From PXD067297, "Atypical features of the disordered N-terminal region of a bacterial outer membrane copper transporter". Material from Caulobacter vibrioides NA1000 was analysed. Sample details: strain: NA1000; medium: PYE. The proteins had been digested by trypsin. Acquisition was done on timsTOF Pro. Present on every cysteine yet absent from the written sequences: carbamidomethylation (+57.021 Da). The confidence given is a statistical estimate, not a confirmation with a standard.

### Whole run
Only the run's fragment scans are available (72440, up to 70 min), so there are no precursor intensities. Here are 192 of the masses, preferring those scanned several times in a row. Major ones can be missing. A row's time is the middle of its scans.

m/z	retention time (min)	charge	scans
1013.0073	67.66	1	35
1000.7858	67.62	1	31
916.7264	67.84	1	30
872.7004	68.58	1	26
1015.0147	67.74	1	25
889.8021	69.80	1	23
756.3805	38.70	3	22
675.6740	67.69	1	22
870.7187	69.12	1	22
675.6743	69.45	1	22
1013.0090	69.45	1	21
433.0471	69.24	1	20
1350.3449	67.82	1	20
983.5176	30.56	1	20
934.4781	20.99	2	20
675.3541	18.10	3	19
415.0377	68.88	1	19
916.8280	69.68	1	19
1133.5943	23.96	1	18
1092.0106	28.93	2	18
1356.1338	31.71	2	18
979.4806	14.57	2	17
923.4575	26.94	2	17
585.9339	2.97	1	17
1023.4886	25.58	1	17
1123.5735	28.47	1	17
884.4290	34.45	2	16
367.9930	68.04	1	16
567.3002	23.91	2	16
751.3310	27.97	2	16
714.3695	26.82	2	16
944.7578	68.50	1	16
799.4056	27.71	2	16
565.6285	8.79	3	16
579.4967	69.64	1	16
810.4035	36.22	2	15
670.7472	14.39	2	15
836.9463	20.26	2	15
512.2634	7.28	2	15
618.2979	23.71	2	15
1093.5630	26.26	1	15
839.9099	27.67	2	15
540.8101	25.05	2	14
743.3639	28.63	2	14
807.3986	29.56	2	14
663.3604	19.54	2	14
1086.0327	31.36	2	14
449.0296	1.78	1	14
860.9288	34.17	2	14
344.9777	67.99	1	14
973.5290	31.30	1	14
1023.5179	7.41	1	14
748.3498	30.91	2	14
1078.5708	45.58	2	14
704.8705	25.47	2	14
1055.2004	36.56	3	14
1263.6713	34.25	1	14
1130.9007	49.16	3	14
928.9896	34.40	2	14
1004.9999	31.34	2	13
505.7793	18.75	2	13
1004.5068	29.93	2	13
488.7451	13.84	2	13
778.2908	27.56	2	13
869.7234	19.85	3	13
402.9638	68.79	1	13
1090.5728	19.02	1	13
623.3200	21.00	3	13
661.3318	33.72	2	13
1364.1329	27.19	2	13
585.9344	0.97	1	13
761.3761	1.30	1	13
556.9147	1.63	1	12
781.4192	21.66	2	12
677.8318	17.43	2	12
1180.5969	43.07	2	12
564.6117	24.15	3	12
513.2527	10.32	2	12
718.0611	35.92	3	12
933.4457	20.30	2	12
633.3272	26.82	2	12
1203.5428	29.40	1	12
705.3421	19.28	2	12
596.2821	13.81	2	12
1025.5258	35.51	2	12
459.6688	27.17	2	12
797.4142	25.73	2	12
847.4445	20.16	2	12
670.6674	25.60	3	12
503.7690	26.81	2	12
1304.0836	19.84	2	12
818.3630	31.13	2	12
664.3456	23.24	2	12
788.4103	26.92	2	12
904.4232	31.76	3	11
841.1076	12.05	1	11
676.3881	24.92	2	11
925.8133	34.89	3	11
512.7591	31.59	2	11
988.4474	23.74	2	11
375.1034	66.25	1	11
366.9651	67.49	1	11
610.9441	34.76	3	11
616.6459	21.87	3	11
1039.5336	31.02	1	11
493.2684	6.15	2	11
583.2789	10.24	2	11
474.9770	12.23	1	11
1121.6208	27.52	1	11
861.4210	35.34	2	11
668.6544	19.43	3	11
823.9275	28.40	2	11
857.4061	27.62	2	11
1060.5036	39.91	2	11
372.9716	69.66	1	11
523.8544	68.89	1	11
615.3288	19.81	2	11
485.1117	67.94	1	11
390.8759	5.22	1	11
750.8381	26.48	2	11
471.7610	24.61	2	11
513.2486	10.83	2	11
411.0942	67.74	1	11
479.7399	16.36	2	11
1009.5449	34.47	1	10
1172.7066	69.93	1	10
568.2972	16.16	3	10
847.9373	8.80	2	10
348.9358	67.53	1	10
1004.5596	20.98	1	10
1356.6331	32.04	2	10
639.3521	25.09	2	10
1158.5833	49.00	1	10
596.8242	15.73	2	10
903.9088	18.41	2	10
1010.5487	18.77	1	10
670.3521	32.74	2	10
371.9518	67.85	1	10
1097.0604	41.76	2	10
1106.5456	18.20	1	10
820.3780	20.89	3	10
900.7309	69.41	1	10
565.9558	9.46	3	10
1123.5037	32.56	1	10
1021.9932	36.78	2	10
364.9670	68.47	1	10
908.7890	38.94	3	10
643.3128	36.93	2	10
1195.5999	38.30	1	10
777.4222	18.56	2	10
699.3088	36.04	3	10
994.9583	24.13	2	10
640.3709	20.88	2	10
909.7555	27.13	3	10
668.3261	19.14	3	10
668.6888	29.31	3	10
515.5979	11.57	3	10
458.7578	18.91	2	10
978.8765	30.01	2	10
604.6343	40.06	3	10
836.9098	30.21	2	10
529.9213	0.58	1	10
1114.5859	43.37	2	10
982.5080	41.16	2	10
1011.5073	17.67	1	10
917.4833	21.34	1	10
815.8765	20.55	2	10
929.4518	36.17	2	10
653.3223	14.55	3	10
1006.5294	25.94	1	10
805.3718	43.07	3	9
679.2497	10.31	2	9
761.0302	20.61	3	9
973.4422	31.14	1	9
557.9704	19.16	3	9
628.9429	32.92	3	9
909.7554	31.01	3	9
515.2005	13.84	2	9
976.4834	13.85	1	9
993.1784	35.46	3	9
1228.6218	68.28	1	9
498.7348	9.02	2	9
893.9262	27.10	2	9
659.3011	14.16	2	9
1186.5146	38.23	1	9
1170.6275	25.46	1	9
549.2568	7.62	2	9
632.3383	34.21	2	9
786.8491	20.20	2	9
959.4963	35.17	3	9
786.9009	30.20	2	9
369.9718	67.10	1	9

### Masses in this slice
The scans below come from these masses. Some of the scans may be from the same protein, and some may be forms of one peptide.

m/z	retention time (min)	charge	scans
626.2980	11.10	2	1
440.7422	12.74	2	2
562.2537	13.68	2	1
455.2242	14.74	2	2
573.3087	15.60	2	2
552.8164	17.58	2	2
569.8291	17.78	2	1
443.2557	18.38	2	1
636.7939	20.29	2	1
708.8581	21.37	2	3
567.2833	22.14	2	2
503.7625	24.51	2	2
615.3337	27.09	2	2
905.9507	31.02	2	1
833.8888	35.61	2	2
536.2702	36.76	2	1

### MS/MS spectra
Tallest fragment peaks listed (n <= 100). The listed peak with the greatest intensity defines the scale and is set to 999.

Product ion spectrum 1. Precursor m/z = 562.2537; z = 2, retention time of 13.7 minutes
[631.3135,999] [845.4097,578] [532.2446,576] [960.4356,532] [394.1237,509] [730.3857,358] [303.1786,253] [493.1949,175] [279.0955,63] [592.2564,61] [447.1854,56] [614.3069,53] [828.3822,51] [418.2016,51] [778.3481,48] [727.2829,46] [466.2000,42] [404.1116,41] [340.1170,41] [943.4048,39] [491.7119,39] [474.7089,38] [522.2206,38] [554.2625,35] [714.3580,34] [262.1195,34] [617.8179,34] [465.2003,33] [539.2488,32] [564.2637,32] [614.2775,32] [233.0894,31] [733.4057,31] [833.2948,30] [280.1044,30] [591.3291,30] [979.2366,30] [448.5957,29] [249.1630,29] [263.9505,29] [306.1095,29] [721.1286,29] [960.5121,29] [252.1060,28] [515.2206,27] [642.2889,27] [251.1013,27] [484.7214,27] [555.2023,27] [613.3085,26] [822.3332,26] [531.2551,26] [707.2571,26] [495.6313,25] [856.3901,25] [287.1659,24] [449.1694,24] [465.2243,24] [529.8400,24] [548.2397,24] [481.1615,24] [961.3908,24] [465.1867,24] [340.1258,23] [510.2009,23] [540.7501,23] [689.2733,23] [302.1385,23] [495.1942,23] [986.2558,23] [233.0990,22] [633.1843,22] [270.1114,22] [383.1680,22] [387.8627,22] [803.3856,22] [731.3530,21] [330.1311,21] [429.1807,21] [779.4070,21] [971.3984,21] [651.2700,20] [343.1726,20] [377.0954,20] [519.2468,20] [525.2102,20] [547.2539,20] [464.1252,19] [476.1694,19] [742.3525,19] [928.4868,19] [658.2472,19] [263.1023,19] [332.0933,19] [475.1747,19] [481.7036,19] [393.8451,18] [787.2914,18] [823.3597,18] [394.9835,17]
Proposed peptide: YDDVVNDQR (99%)
Peaks accounted for: a2 = 251.1013, b2 = 279.0955, y2 = 303.1786, internal DDV = 330.1311, b3 = 394.1237, y3 = 418.2016, a4 = 465.2003, b4-H2O = 475.1747, b4 = 493.1949, y4-NH3 = 515.2206, y4 = 532.2446, a5 = 564.2637, b5 = 592.2564, y5-H2O = 613.3085, y5-NH3 = 614.2775, y5 = 631.3135, b6-NH3 = 689.2733, y6 = 730.3857, y7-NH3 = 828.3822, y7 = 845.4097, y8-NH3 = 943.4048, y8 = 960.4356

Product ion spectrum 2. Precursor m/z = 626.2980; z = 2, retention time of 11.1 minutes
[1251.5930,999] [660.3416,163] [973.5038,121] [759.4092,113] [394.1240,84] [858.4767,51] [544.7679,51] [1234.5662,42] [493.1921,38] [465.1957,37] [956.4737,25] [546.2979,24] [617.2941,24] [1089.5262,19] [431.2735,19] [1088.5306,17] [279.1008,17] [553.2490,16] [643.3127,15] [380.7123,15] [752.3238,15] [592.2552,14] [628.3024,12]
Compared with scan 1, this peptide measures about 128.09 Da heavier. Shared peaks include scan 1's b3, b4 and b5. Moved by the same mass: scan 1's y2 to 431.2735 (y3 here), y3 to 546.2979 (y4 here), y4 to 660.3416 (y5 here), y5 to 759.4092 (y6 here), y6 to 858.4767 (y7 here).
Proposed peptide: YDDVVNDQRK (99%)
Peaks accounted for: b3 = 394.1240, y3 = 431.2735, a4 = 465.1957, b4 = 493.1921, y9++ = 544.7679, y4 = 546.2979, b9++ = 553.2490, b5 = 592.2552, parent-H2O++ = 617.2941, y5-NH3 = 643.3127, y5 = 660.3416, y6 = 759.4092, y7 = 858.4767, y8-NH3 = 956.4737, y8 = 973.5038, y9 = 1088.5306, y9 iso1 = 1089.5262, parent = 1251.5930

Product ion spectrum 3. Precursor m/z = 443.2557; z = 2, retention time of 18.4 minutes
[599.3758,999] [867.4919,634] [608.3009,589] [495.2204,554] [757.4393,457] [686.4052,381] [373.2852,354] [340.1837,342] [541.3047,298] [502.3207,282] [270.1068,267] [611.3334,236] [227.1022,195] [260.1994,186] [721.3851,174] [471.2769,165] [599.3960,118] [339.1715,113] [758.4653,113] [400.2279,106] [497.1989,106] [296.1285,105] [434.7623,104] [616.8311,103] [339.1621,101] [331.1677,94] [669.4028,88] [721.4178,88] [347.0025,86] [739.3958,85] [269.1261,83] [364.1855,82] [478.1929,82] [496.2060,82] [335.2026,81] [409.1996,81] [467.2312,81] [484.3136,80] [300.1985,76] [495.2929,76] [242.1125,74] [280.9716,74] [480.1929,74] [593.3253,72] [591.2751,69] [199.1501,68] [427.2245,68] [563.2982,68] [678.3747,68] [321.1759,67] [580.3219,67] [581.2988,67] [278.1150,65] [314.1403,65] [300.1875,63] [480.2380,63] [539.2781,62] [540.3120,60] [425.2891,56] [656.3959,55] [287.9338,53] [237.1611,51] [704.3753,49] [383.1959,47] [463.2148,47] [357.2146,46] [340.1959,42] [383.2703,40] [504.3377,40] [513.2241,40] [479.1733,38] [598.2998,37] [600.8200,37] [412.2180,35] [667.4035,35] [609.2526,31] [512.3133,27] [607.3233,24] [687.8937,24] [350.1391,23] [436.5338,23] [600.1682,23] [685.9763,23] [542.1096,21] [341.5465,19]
Proposed peptide: QASPELIK (99%)
Peaks accounted for: internal PE = 227.1022, y2 = 260.1994, b3-H2O = 269.1261, b3-NH3 = 270.1068, y5++ = 300.1875, internal PEL = 340.1837, y3 = 373.2852, y4-H2O = 484.3136, b5-H2O = 495.2204, b5-NH3 = 496.2060, y4 = 502.3207, b5 = 513.2241, y5 = 599.3758, b6-H2O = 608.3009, y6 = 686.4052, b7-H2O = 721.3851, b7 = 739.3958, y7 = 757.4393

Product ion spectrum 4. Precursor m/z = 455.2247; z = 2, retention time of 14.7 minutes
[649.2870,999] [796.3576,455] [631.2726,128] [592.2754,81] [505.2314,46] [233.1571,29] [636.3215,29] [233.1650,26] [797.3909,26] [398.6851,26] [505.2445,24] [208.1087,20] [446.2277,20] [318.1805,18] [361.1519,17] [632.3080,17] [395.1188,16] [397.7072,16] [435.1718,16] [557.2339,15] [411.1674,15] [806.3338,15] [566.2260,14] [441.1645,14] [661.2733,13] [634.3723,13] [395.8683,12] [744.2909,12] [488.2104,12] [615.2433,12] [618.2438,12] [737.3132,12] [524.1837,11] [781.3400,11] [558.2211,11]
Proposed peptide: LFGSSNER (99%)
Peaks accounted for: a2 = 233.1650, b3 = 318.1805, y7++ = 398.6851, parent-H2O++ = 446.2277, y4-NH3 = 488.2104, y4 = 505.2314, y5 = 592.2754, y6-H2O = 631.2726, y6 = 649.2870, y7 = 796.3576

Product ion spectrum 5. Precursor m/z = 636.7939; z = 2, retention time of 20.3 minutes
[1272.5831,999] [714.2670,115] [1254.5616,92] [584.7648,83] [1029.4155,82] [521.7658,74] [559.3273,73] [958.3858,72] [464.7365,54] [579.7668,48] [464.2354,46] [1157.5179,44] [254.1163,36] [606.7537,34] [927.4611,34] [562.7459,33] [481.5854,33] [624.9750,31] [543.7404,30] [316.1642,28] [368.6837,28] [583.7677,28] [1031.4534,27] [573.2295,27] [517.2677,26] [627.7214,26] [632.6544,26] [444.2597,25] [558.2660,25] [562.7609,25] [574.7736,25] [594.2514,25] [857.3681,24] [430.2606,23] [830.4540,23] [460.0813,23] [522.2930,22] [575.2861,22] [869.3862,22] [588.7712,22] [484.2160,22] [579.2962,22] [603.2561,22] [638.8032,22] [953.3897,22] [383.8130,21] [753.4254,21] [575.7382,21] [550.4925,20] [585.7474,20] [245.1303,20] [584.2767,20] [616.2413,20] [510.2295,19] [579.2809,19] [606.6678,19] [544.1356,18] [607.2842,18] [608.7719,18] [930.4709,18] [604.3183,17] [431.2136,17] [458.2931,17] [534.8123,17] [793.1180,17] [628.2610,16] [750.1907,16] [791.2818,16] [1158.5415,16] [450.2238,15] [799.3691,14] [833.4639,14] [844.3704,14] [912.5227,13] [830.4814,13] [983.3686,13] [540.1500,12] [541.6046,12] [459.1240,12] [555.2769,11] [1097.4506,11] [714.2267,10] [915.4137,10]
Proposed peptide: DDPDRDPFAKP (99%)
Peaks accounted for: y4-H2O = 444.2597, y8-H2O++ = 464.2354, y9++ = 521.7658, y5 = 559.3273, y10++ = 579.2809, b6 = 714.2670, y7 = 830.4540, y8-H2O = 927.4611, b8 = 958.3858, b9 = 1029.4155, b10 = 1157.5179, parent = 1272.5831

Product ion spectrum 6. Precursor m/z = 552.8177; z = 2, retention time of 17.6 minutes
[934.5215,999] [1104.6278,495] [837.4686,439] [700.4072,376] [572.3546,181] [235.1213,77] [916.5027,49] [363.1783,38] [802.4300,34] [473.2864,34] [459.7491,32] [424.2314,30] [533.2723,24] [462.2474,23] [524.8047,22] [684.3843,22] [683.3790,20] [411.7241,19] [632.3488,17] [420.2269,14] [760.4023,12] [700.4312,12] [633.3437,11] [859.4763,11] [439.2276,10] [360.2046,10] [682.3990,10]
Proposed peptide: GIPHQVLNAR (99%)
Peaks accounted for: y3 = 360.2046, internal PHQ = 363.1783, internal PHQV = 462.2474, y4 = 473.2864, y5 = 572.3546, b6 = 632.3488, y6-NH3 = 683.3790, y6 = 700.4072, y7 = 837.4686, b8 = 859.4763, y8 = 934.5215, parent = 1104.6278

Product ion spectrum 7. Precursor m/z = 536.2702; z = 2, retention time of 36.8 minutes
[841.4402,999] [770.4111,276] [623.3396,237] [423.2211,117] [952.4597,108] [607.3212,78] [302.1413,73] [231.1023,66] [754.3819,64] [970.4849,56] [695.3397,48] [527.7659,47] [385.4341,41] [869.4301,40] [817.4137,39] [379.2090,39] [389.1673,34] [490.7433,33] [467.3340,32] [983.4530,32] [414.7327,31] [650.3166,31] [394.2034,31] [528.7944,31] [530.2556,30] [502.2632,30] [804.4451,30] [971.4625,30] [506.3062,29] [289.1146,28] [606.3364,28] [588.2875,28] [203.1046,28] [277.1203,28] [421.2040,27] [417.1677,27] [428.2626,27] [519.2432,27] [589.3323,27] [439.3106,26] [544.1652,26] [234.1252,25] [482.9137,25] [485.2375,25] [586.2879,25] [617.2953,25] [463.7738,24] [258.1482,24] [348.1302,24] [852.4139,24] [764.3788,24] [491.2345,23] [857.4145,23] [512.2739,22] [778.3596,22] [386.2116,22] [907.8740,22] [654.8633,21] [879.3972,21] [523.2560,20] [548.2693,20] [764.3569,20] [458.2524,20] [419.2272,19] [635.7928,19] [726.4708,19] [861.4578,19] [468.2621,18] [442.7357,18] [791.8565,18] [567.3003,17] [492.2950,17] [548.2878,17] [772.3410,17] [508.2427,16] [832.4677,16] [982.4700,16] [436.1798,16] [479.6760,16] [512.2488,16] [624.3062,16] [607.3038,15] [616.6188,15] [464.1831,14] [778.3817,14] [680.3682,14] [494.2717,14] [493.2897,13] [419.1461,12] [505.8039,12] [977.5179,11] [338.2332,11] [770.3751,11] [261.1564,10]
Proposed peptide: TEAFSLFEK (99%)
Peaks accounted for: a2 = 203.1046, y2-H2O = 258.1482, internal LF = 261.1564, internal AFSL = 419.2272, y3 = 423.2211, parent-NH3++ = 527.7659, y5 = 623.3396, y6 = 770.4111, b7-H2O = 778.3817, y7 = 841.4402, y8-H2O = 952.4597, y8 = 970.4849

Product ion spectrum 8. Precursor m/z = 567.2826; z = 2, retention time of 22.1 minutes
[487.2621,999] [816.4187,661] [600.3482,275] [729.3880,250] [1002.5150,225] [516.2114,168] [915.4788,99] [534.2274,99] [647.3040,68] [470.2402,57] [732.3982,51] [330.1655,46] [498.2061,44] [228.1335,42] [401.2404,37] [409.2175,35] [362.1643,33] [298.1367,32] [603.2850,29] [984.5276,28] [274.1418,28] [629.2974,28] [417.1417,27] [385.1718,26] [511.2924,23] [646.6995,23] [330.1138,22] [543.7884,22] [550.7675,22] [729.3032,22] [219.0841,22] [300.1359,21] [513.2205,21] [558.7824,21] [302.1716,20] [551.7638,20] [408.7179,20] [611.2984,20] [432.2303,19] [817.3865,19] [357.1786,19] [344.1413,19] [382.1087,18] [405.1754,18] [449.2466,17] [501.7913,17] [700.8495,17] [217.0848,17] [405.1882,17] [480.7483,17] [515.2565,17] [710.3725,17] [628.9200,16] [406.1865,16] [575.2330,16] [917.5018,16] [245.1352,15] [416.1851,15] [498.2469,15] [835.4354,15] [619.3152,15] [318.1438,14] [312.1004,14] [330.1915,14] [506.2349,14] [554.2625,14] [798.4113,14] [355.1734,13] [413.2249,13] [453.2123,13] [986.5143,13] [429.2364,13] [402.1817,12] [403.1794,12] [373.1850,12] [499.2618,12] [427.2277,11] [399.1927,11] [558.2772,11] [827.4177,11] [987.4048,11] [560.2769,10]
Proposed peptide: MSVSEIPTNR (99%)
Peaks accounted for: b2 = 219.0841, internal SVS = 274.1418, b3-H2O = 300.1359, b3 = 318.1438, internal SEI = 330.1655, y3-NH3 = 373.1850, internal SVSE = 403.1794, b4 = 405.1754, y7++ = 408.7179, internal VSEI = 429.2364, y8-H2O++ = 449.2466, y4-NH3 = 470.2402, y4 = 487.2621, b5-H2O = 516.2114, b5 = 534.2274, parent-H2O++ = 558.2772, parent-NH3++ = 558.7824, y5 = 600.3482, a6 = 619.3152, b6-H2O = 629.2974, b6 = 647.3040, y6 = 729.3880, y7-H2O = 798.4113, y7 = 816.4187, y8 = 915.4788, y9-H2O = 984.5276, y9 = 1002.5150

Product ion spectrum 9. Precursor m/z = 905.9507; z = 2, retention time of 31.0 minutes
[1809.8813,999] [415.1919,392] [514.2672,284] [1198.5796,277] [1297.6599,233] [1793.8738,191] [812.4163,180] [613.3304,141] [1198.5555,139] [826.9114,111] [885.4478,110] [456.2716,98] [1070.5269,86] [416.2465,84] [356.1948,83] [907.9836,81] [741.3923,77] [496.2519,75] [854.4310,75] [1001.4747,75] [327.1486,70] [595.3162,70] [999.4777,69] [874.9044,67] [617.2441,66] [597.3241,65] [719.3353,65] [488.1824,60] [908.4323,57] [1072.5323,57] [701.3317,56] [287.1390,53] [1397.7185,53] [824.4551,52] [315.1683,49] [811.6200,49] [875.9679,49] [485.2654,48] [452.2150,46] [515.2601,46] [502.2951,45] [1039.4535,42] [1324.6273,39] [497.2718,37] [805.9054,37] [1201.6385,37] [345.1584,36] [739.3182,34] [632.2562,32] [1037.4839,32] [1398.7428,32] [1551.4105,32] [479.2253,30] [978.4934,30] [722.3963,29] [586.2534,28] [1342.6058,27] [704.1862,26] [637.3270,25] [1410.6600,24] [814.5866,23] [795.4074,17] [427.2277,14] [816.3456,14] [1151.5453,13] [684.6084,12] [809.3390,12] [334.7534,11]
Proposed peptide: SAQGAVVQADYSFATAPK (99%)
Peaks accounted for: b3 = 287.1390, internal QGAV = 356.1948, b5 = 415.1919, y4 = 416.2465, b6-H2O = 496.2519, b6 = 514.2672, b7-H2O = 595.3162, b7 = 613.3304, b8 = 741.3923, b9-NH3 = 795.4074, b9 = 812.4163, y16++ = 826.9114, y9 = 999.4777, y10 = 1070.5269, y11 = 1198.5796, y12 = 1297.6599, b13 = 1324.6273

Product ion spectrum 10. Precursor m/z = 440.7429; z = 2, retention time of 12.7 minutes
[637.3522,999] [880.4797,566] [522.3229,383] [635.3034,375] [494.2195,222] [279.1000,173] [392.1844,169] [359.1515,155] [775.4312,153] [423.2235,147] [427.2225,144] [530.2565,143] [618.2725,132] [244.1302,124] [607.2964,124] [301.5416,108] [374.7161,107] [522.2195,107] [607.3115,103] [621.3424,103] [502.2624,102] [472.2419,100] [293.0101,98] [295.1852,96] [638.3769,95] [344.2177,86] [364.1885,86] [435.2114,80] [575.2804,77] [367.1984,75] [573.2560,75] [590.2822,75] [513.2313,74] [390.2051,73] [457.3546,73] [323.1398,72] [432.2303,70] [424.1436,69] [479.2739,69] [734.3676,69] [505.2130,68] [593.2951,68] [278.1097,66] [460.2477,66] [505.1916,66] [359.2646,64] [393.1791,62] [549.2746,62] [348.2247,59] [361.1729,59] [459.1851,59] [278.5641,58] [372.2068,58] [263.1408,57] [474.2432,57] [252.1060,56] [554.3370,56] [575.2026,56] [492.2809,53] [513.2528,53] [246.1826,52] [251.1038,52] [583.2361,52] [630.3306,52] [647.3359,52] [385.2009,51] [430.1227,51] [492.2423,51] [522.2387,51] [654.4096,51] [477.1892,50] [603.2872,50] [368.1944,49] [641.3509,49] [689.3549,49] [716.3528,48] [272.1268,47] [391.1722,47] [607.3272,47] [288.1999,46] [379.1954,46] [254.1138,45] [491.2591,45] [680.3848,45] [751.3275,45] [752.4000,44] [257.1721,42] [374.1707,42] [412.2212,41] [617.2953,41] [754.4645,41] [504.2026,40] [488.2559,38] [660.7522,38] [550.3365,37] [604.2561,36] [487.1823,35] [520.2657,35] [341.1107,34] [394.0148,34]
Proposed peptide: DKDYIVK (95%)
Peaks accounted for: b2 = 244.1302, y2 = 246.1826, b3 = 359.1515, y3 = 359.2646, y6-NH3++ = 374.7161, parent-NH3++ = 432.2303, b4-H2O = 504.2026, b4-NH3 = 505.1916, b4 = 522.2195, y4 = 522.3229, a5 = 607.3115, b5-H2O = 617.2953, b5-NH3 = 618.2725, b5 = 635.3034, y5 = 637.3522, b6-H2O = 716.3528, b6 = 734.3676, parent = 880.4797

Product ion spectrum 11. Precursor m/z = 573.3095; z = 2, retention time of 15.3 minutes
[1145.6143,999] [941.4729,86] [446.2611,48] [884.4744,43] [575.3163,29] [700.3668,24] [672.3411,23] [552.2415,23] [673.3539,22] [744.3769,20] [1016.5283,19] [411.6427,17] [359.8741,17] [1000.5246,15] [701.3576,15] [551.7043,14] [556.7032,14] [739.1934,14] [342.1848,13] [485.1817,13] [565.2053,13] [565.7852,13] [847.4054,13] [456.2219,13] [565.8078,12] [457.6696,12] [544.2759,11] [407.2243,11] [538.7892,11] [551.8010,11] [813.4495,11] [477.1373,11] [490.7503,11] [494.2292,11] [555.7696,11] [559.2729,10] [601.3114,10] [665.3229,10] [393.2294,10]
Proposed peptide: ARLETEIADK (90%)
Peaks accounted for: b7++ = 407.2243, y4 = 446.2611, b6 = 700.3668, b7 = 813.4495, b8 = 884.4744, parent = 1145.6143

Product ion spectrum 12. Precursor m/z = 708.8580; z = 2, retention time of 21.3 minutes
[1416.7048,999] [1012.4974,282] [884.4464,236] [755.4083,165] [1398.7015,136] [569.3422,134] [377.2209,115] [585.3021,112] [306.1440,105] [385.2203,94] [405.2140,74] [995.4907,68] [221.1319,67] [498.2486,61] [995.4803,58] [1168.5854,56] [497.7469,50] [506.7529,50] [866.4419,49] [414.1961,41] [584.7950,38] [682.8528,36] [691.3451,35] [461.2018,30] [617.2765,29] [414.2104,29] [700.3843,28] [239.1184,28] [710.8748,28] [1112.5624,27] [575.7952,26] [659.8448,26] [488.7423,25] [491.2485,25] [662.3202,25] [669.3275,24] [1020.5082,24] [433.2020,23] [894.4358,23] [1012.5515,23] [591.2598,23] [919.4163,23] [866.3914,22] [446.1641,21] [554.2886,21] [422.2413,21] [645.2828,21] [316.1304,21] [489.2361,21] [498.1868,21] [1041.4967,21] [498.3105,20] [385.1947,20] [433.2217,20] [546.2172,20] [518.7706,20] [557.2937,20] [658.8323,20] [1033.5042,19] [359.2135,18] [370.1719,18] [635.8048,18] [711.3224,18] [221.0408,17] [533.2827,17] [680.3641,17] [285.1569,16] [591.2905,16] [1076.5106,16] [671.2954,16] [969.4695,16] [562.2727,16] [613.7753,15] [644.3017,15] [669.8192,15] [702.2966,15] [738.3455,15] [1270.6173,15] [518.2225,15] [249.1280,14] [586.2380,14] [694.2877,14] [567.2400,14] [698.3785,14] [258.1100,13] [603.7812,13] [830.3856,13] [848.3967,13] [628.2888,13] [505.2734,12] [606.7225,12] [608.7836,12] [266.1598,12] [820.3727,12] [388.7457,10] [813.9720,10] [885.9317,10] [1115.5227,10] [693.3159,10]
Proposed peptide: TFGVQEGEAITHK (99%)
Peaks accounted for: a2 = 221.1319, b2 = 249.1280, internal GEA = 258.1100, y2-H2O = 266.1598, internal GVQ = 285.1569, b3 = 306.1440, a4 = 377.2209, y3 = 385.2203, b4 = 405.2140, internal GVQE = 414.1961, y9-H2O++ = 497.7469, y9-NH3++ = 498.2486, y4 = 498.3105, y9++ = 506.7529, y5 = 569.3422, y11-H2O++ = 575.7952, y11++ = 584.7950, b12++ = 635.8048, b6-H2O = 644.3017, b6-NH3 = 645.2828, b6 = 662.3202, y6-H2O = 680.3641, y6 = 698.3785, b7-NH3 = 702.2966, y7 = 755.4083, y8-H2O = 866.4419, y8 = 884.4464, b9 = 919.4163, y9-NH3 = 995.4803, y9 = 1012.4974, b11-H2O = 1115.5227, y11 = 1168.5854, b12 = 1270.6173, parent = 1416.7048

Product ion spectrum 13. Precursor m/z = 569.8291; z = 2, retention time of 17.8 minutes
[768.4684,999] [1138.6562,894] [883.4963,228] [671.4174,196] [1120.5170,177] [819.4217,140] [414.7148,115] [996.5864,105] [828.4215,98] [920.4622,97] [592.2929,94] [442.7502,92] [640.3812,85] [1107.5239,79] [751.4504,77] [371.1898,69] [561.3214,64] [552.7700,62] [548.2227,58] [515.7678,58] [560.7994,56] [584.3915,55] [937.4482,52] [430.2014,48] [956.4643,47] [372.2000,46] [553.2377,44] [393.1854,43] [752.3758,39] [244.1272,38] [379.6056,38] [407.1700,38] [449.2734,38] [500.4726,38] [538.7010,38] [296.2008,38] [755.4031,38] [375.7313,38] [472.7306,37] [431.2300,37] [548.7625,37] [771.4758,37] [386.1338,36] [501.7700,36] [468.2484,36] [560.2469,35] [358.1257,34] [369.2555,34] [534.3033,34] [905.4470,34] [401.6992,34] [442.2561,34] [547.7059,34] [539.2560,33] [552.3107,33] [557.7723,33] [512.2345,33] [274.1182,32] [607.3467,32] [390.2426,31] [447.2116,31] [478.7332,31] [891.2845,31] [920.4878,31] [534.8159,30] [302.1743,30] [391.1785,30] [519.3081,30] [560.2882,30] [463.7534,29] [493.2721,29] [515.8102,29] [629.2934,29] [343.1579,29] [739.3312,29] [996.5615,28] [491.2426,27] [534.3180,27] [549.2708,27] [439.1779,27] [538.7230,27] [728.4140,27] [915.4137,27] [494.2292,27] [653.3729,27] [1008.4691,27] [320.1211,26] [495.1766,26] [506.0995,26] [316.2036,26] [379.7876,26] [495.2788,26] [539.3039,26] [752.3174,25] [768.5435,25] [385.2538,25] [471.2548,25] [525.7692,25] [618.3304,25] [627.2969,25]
Proposed peptide: AALDPSIRPAK (99%)
Peaks accounted for: b4 = 371.1898, y7-H2O++ = 375.7313, y8++ = 442.2561, b5 = 468.2484, y10++ = 534.3180, y10++ iso1 = 534.8159, parent-NH3++ = 561.3214, y5 = 584.3915, y6 = 671.4174, y7-NH3 = 751.4504, y7 = 768.4684, y8 = 883.4963, y9 = 996.5864, parent = 1138.6562

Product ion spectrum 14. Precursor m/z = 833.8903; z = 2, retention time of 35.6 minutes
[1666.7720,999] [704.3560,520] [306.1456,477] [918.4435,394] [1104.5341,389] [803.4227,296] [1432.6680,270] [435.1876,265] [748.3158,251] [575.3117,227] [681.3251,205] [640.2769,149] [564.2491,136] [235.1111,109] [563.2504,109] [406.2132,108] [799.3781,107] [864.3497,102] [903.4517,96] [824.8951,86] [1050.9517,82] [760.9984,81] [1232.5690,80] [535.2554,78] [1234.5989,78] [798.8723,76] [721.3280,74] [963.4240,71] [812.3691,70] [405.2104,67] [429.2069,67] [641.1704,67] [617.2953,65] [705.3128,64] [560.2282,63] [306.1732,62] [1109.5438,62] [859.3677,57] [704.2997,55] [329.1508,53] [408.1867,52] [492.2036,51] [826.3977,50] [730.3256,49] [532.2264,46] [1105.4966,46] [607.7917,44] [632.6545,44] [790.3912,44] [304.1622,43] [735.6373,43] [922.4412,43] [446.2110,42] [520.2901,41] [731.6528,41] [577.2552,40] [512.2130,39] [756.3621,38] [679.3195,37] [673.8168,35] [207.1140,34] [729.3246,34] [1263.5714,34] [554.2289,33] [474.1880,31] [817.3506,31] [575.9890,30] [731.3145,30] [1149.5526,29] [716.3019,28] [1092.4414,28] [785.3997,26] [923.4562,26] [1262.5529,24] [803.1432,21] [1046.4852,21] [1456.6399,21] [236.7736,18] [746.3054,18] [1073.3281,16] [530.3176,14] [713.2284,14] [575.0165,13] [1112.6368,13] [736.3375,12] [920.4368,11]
Proposed peptide: AYAEQWDVEGLTER (99%)
Peaks accounted for: a2 = 207.1140, b2 = 235.1111, y2 = 304.1622, b3 = 306.1456, y3 = 405.2104, b4 = 435.1876, a5 = 535.2554, b5 = 563.2504, y5 = 575.3117, y10-H2O++ = 607.7917, y11++ = 681.3251, y6 = 704.3560, b6-H2O = 731.3145, y7-H2O = 785.3997, y7 = 803.4227, parent-H2O++ = 824.8951, b7 = 864.3497, y8 = 918.4435, b8 = 963.4240, y9 = 1104.5341, y10 = 1232.5690, b11 = 1262.5529, y12 = 1432.6680, parent = 1666.7720

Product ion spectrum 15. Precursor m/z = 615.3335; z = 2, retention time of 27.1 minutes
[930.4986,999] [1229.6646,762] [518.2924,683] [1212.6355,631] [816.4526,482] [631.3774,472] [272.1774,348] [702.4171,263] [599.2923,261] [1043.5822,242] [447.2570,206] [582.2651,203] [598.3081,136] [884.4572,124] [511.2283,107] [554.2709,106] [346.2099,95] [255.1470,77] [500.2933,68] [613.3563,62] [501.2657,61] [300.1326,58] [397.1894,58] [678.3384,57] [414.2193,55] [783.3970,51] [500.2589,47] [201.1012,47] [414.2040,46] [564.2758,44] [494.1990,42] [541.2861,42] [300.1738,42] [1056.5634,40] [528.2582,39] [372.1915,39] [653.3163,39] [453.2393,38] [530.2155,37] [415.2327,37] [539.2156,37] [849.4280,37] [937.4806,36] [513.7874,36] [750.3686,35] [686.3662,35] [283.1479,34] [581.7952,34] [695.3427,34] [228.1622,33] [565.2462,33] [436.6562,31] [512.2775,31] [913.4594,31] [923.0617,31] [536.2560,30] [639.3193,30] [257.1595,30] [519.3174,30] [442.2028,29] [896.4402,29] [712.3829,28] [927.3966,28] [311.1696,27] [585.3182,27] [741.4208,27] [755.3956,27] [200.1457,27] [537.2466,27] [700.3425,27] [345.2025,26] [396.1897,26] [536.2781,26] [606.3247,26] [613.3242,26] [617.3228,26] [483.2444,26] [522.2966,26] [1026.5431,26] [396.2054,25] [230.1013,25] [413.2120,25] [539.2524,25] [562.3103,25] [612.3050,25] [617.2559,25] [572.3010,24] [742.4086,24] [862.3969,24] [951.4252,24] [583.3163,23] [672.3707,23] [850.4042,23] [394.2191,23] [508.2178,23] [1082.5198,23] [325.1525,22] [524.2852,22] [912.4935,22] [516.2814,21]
Proposed peptide: WLNNAIATAQK (99%)
Peaks accounted for: y2-H2O = 257.1595, a2 = 272.1774, internal NNA = 300.1326, b2 = 300.1738, y3 = 346.2099, b3-H2O = 396.2054, b3-NH3 = 397.1894, internal LNNA = 413.2120, b3 = 414.2193, y4 = 447.2570, a4 = 500.2589, y5-NH3 = 501.2657, b4-NH3 = 511.2283, y10-NH3++ = 513.7874, y5 = 518.2924, y10++ = 522.2966, b4 = 528.2582, b5-NH3 = 582.2651, b5 = 599.2923, parent-H2O++ = 606.3247, y6-H2O = 613.3563, y6 = 631.3774, b6-NH3 = 695.3427, y7 = 702.4171, b6 = 712.3829, y8 = 816.4526, b8 = 884.4572, y9-H2O = 912.4935, y9-NH3 = 913.4594, y9 = 930.4986, b9-H2O = 937.4806, y10-NH3 = 1026.5431, y10 = 1043.5822, parent = 1229.6646

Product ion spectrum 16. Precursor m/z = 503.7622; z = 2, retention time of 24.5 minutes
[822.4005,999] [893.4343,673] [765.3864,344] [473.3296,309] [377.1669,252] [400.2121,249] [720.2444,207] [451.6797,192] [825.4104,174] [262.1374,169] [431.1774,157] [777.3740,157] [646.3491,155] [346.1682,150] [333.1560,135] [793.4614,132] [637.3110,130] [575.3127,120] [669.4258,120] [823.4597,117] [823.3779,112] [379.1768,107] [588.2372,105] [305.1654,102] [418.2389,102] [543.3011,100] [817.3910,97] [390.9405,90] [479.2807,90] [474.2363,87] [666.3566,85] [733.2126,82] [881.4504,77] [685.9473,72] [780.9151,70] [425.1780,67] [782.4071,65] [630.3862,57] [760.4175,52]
Proposed peptide: LAGGAFIDDK (99%)
Peaks accounted for: y2 = 262.1374, internal GGAF = 333.1560, y6-NH3++ = 346.1682, y3 = 377.1669, y5 = 637.3110, y7 = 765.3864, y8 = 822.4005, y9 = 893.4343

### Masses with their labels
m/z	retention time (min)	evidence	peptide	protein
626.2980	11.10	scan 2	YDDVVNDQRK	secA
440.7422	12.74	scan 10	DKDYIVK	secA
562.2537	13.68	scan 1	YDDVVNDQR	secA
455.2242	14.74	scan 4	LFGSSNER	secA
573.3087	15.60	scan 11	ARLETEIADK	secA
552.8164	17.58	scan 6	GIPHQVLNAR	secA
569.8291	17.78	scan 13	AALDPSIRPAK	AraC-family transcriptional regulator (A0A0H3CAH0)
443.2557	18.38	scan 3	QASPELIK	cydA
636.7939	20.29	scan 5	DDPDRDPFAKP	AraC-family transcriptional regulator (A0A0H3CAH0)
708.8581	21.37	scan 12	TFGVQEGEAITHK	secA
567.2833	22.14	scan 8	MSVSEIPTNR	secA
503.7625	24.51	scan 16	LAGGAFIDDK	YjgP/YjgQ family membrane permease (A0A0H3C6S8)
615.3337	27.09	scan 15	WLNNAIATAQK	secA
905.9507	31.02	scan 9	SAQGAVVQADYSFATAPK	AraC-family transcriptional regulator (A0A0H3CAH0)
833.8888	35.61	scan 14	AYAEQWDVEGLTER	secA
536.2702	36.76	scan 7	TEAFSLFEK	secA

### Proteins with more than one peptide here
- Scans 1, 2, 4, 6, 7, 8, 10, 11, 12, 14 and 15: 11 peptides of Protein translocase subunit SecA (secA, B8H392). These scans cover residues 8-15, 313-319, 397-406, 473-482, 547-556, 621-644, 660-669, 708-721 and 816-824 of its 923 residues.
- Scans 5, 9 and 13: 3 peptides of AraC-family transcriptional regulator (CCNA_01857, A0A0H3CAH0). These scans cover residues 197-207, 265-282 and 408-418 of its 418 residues.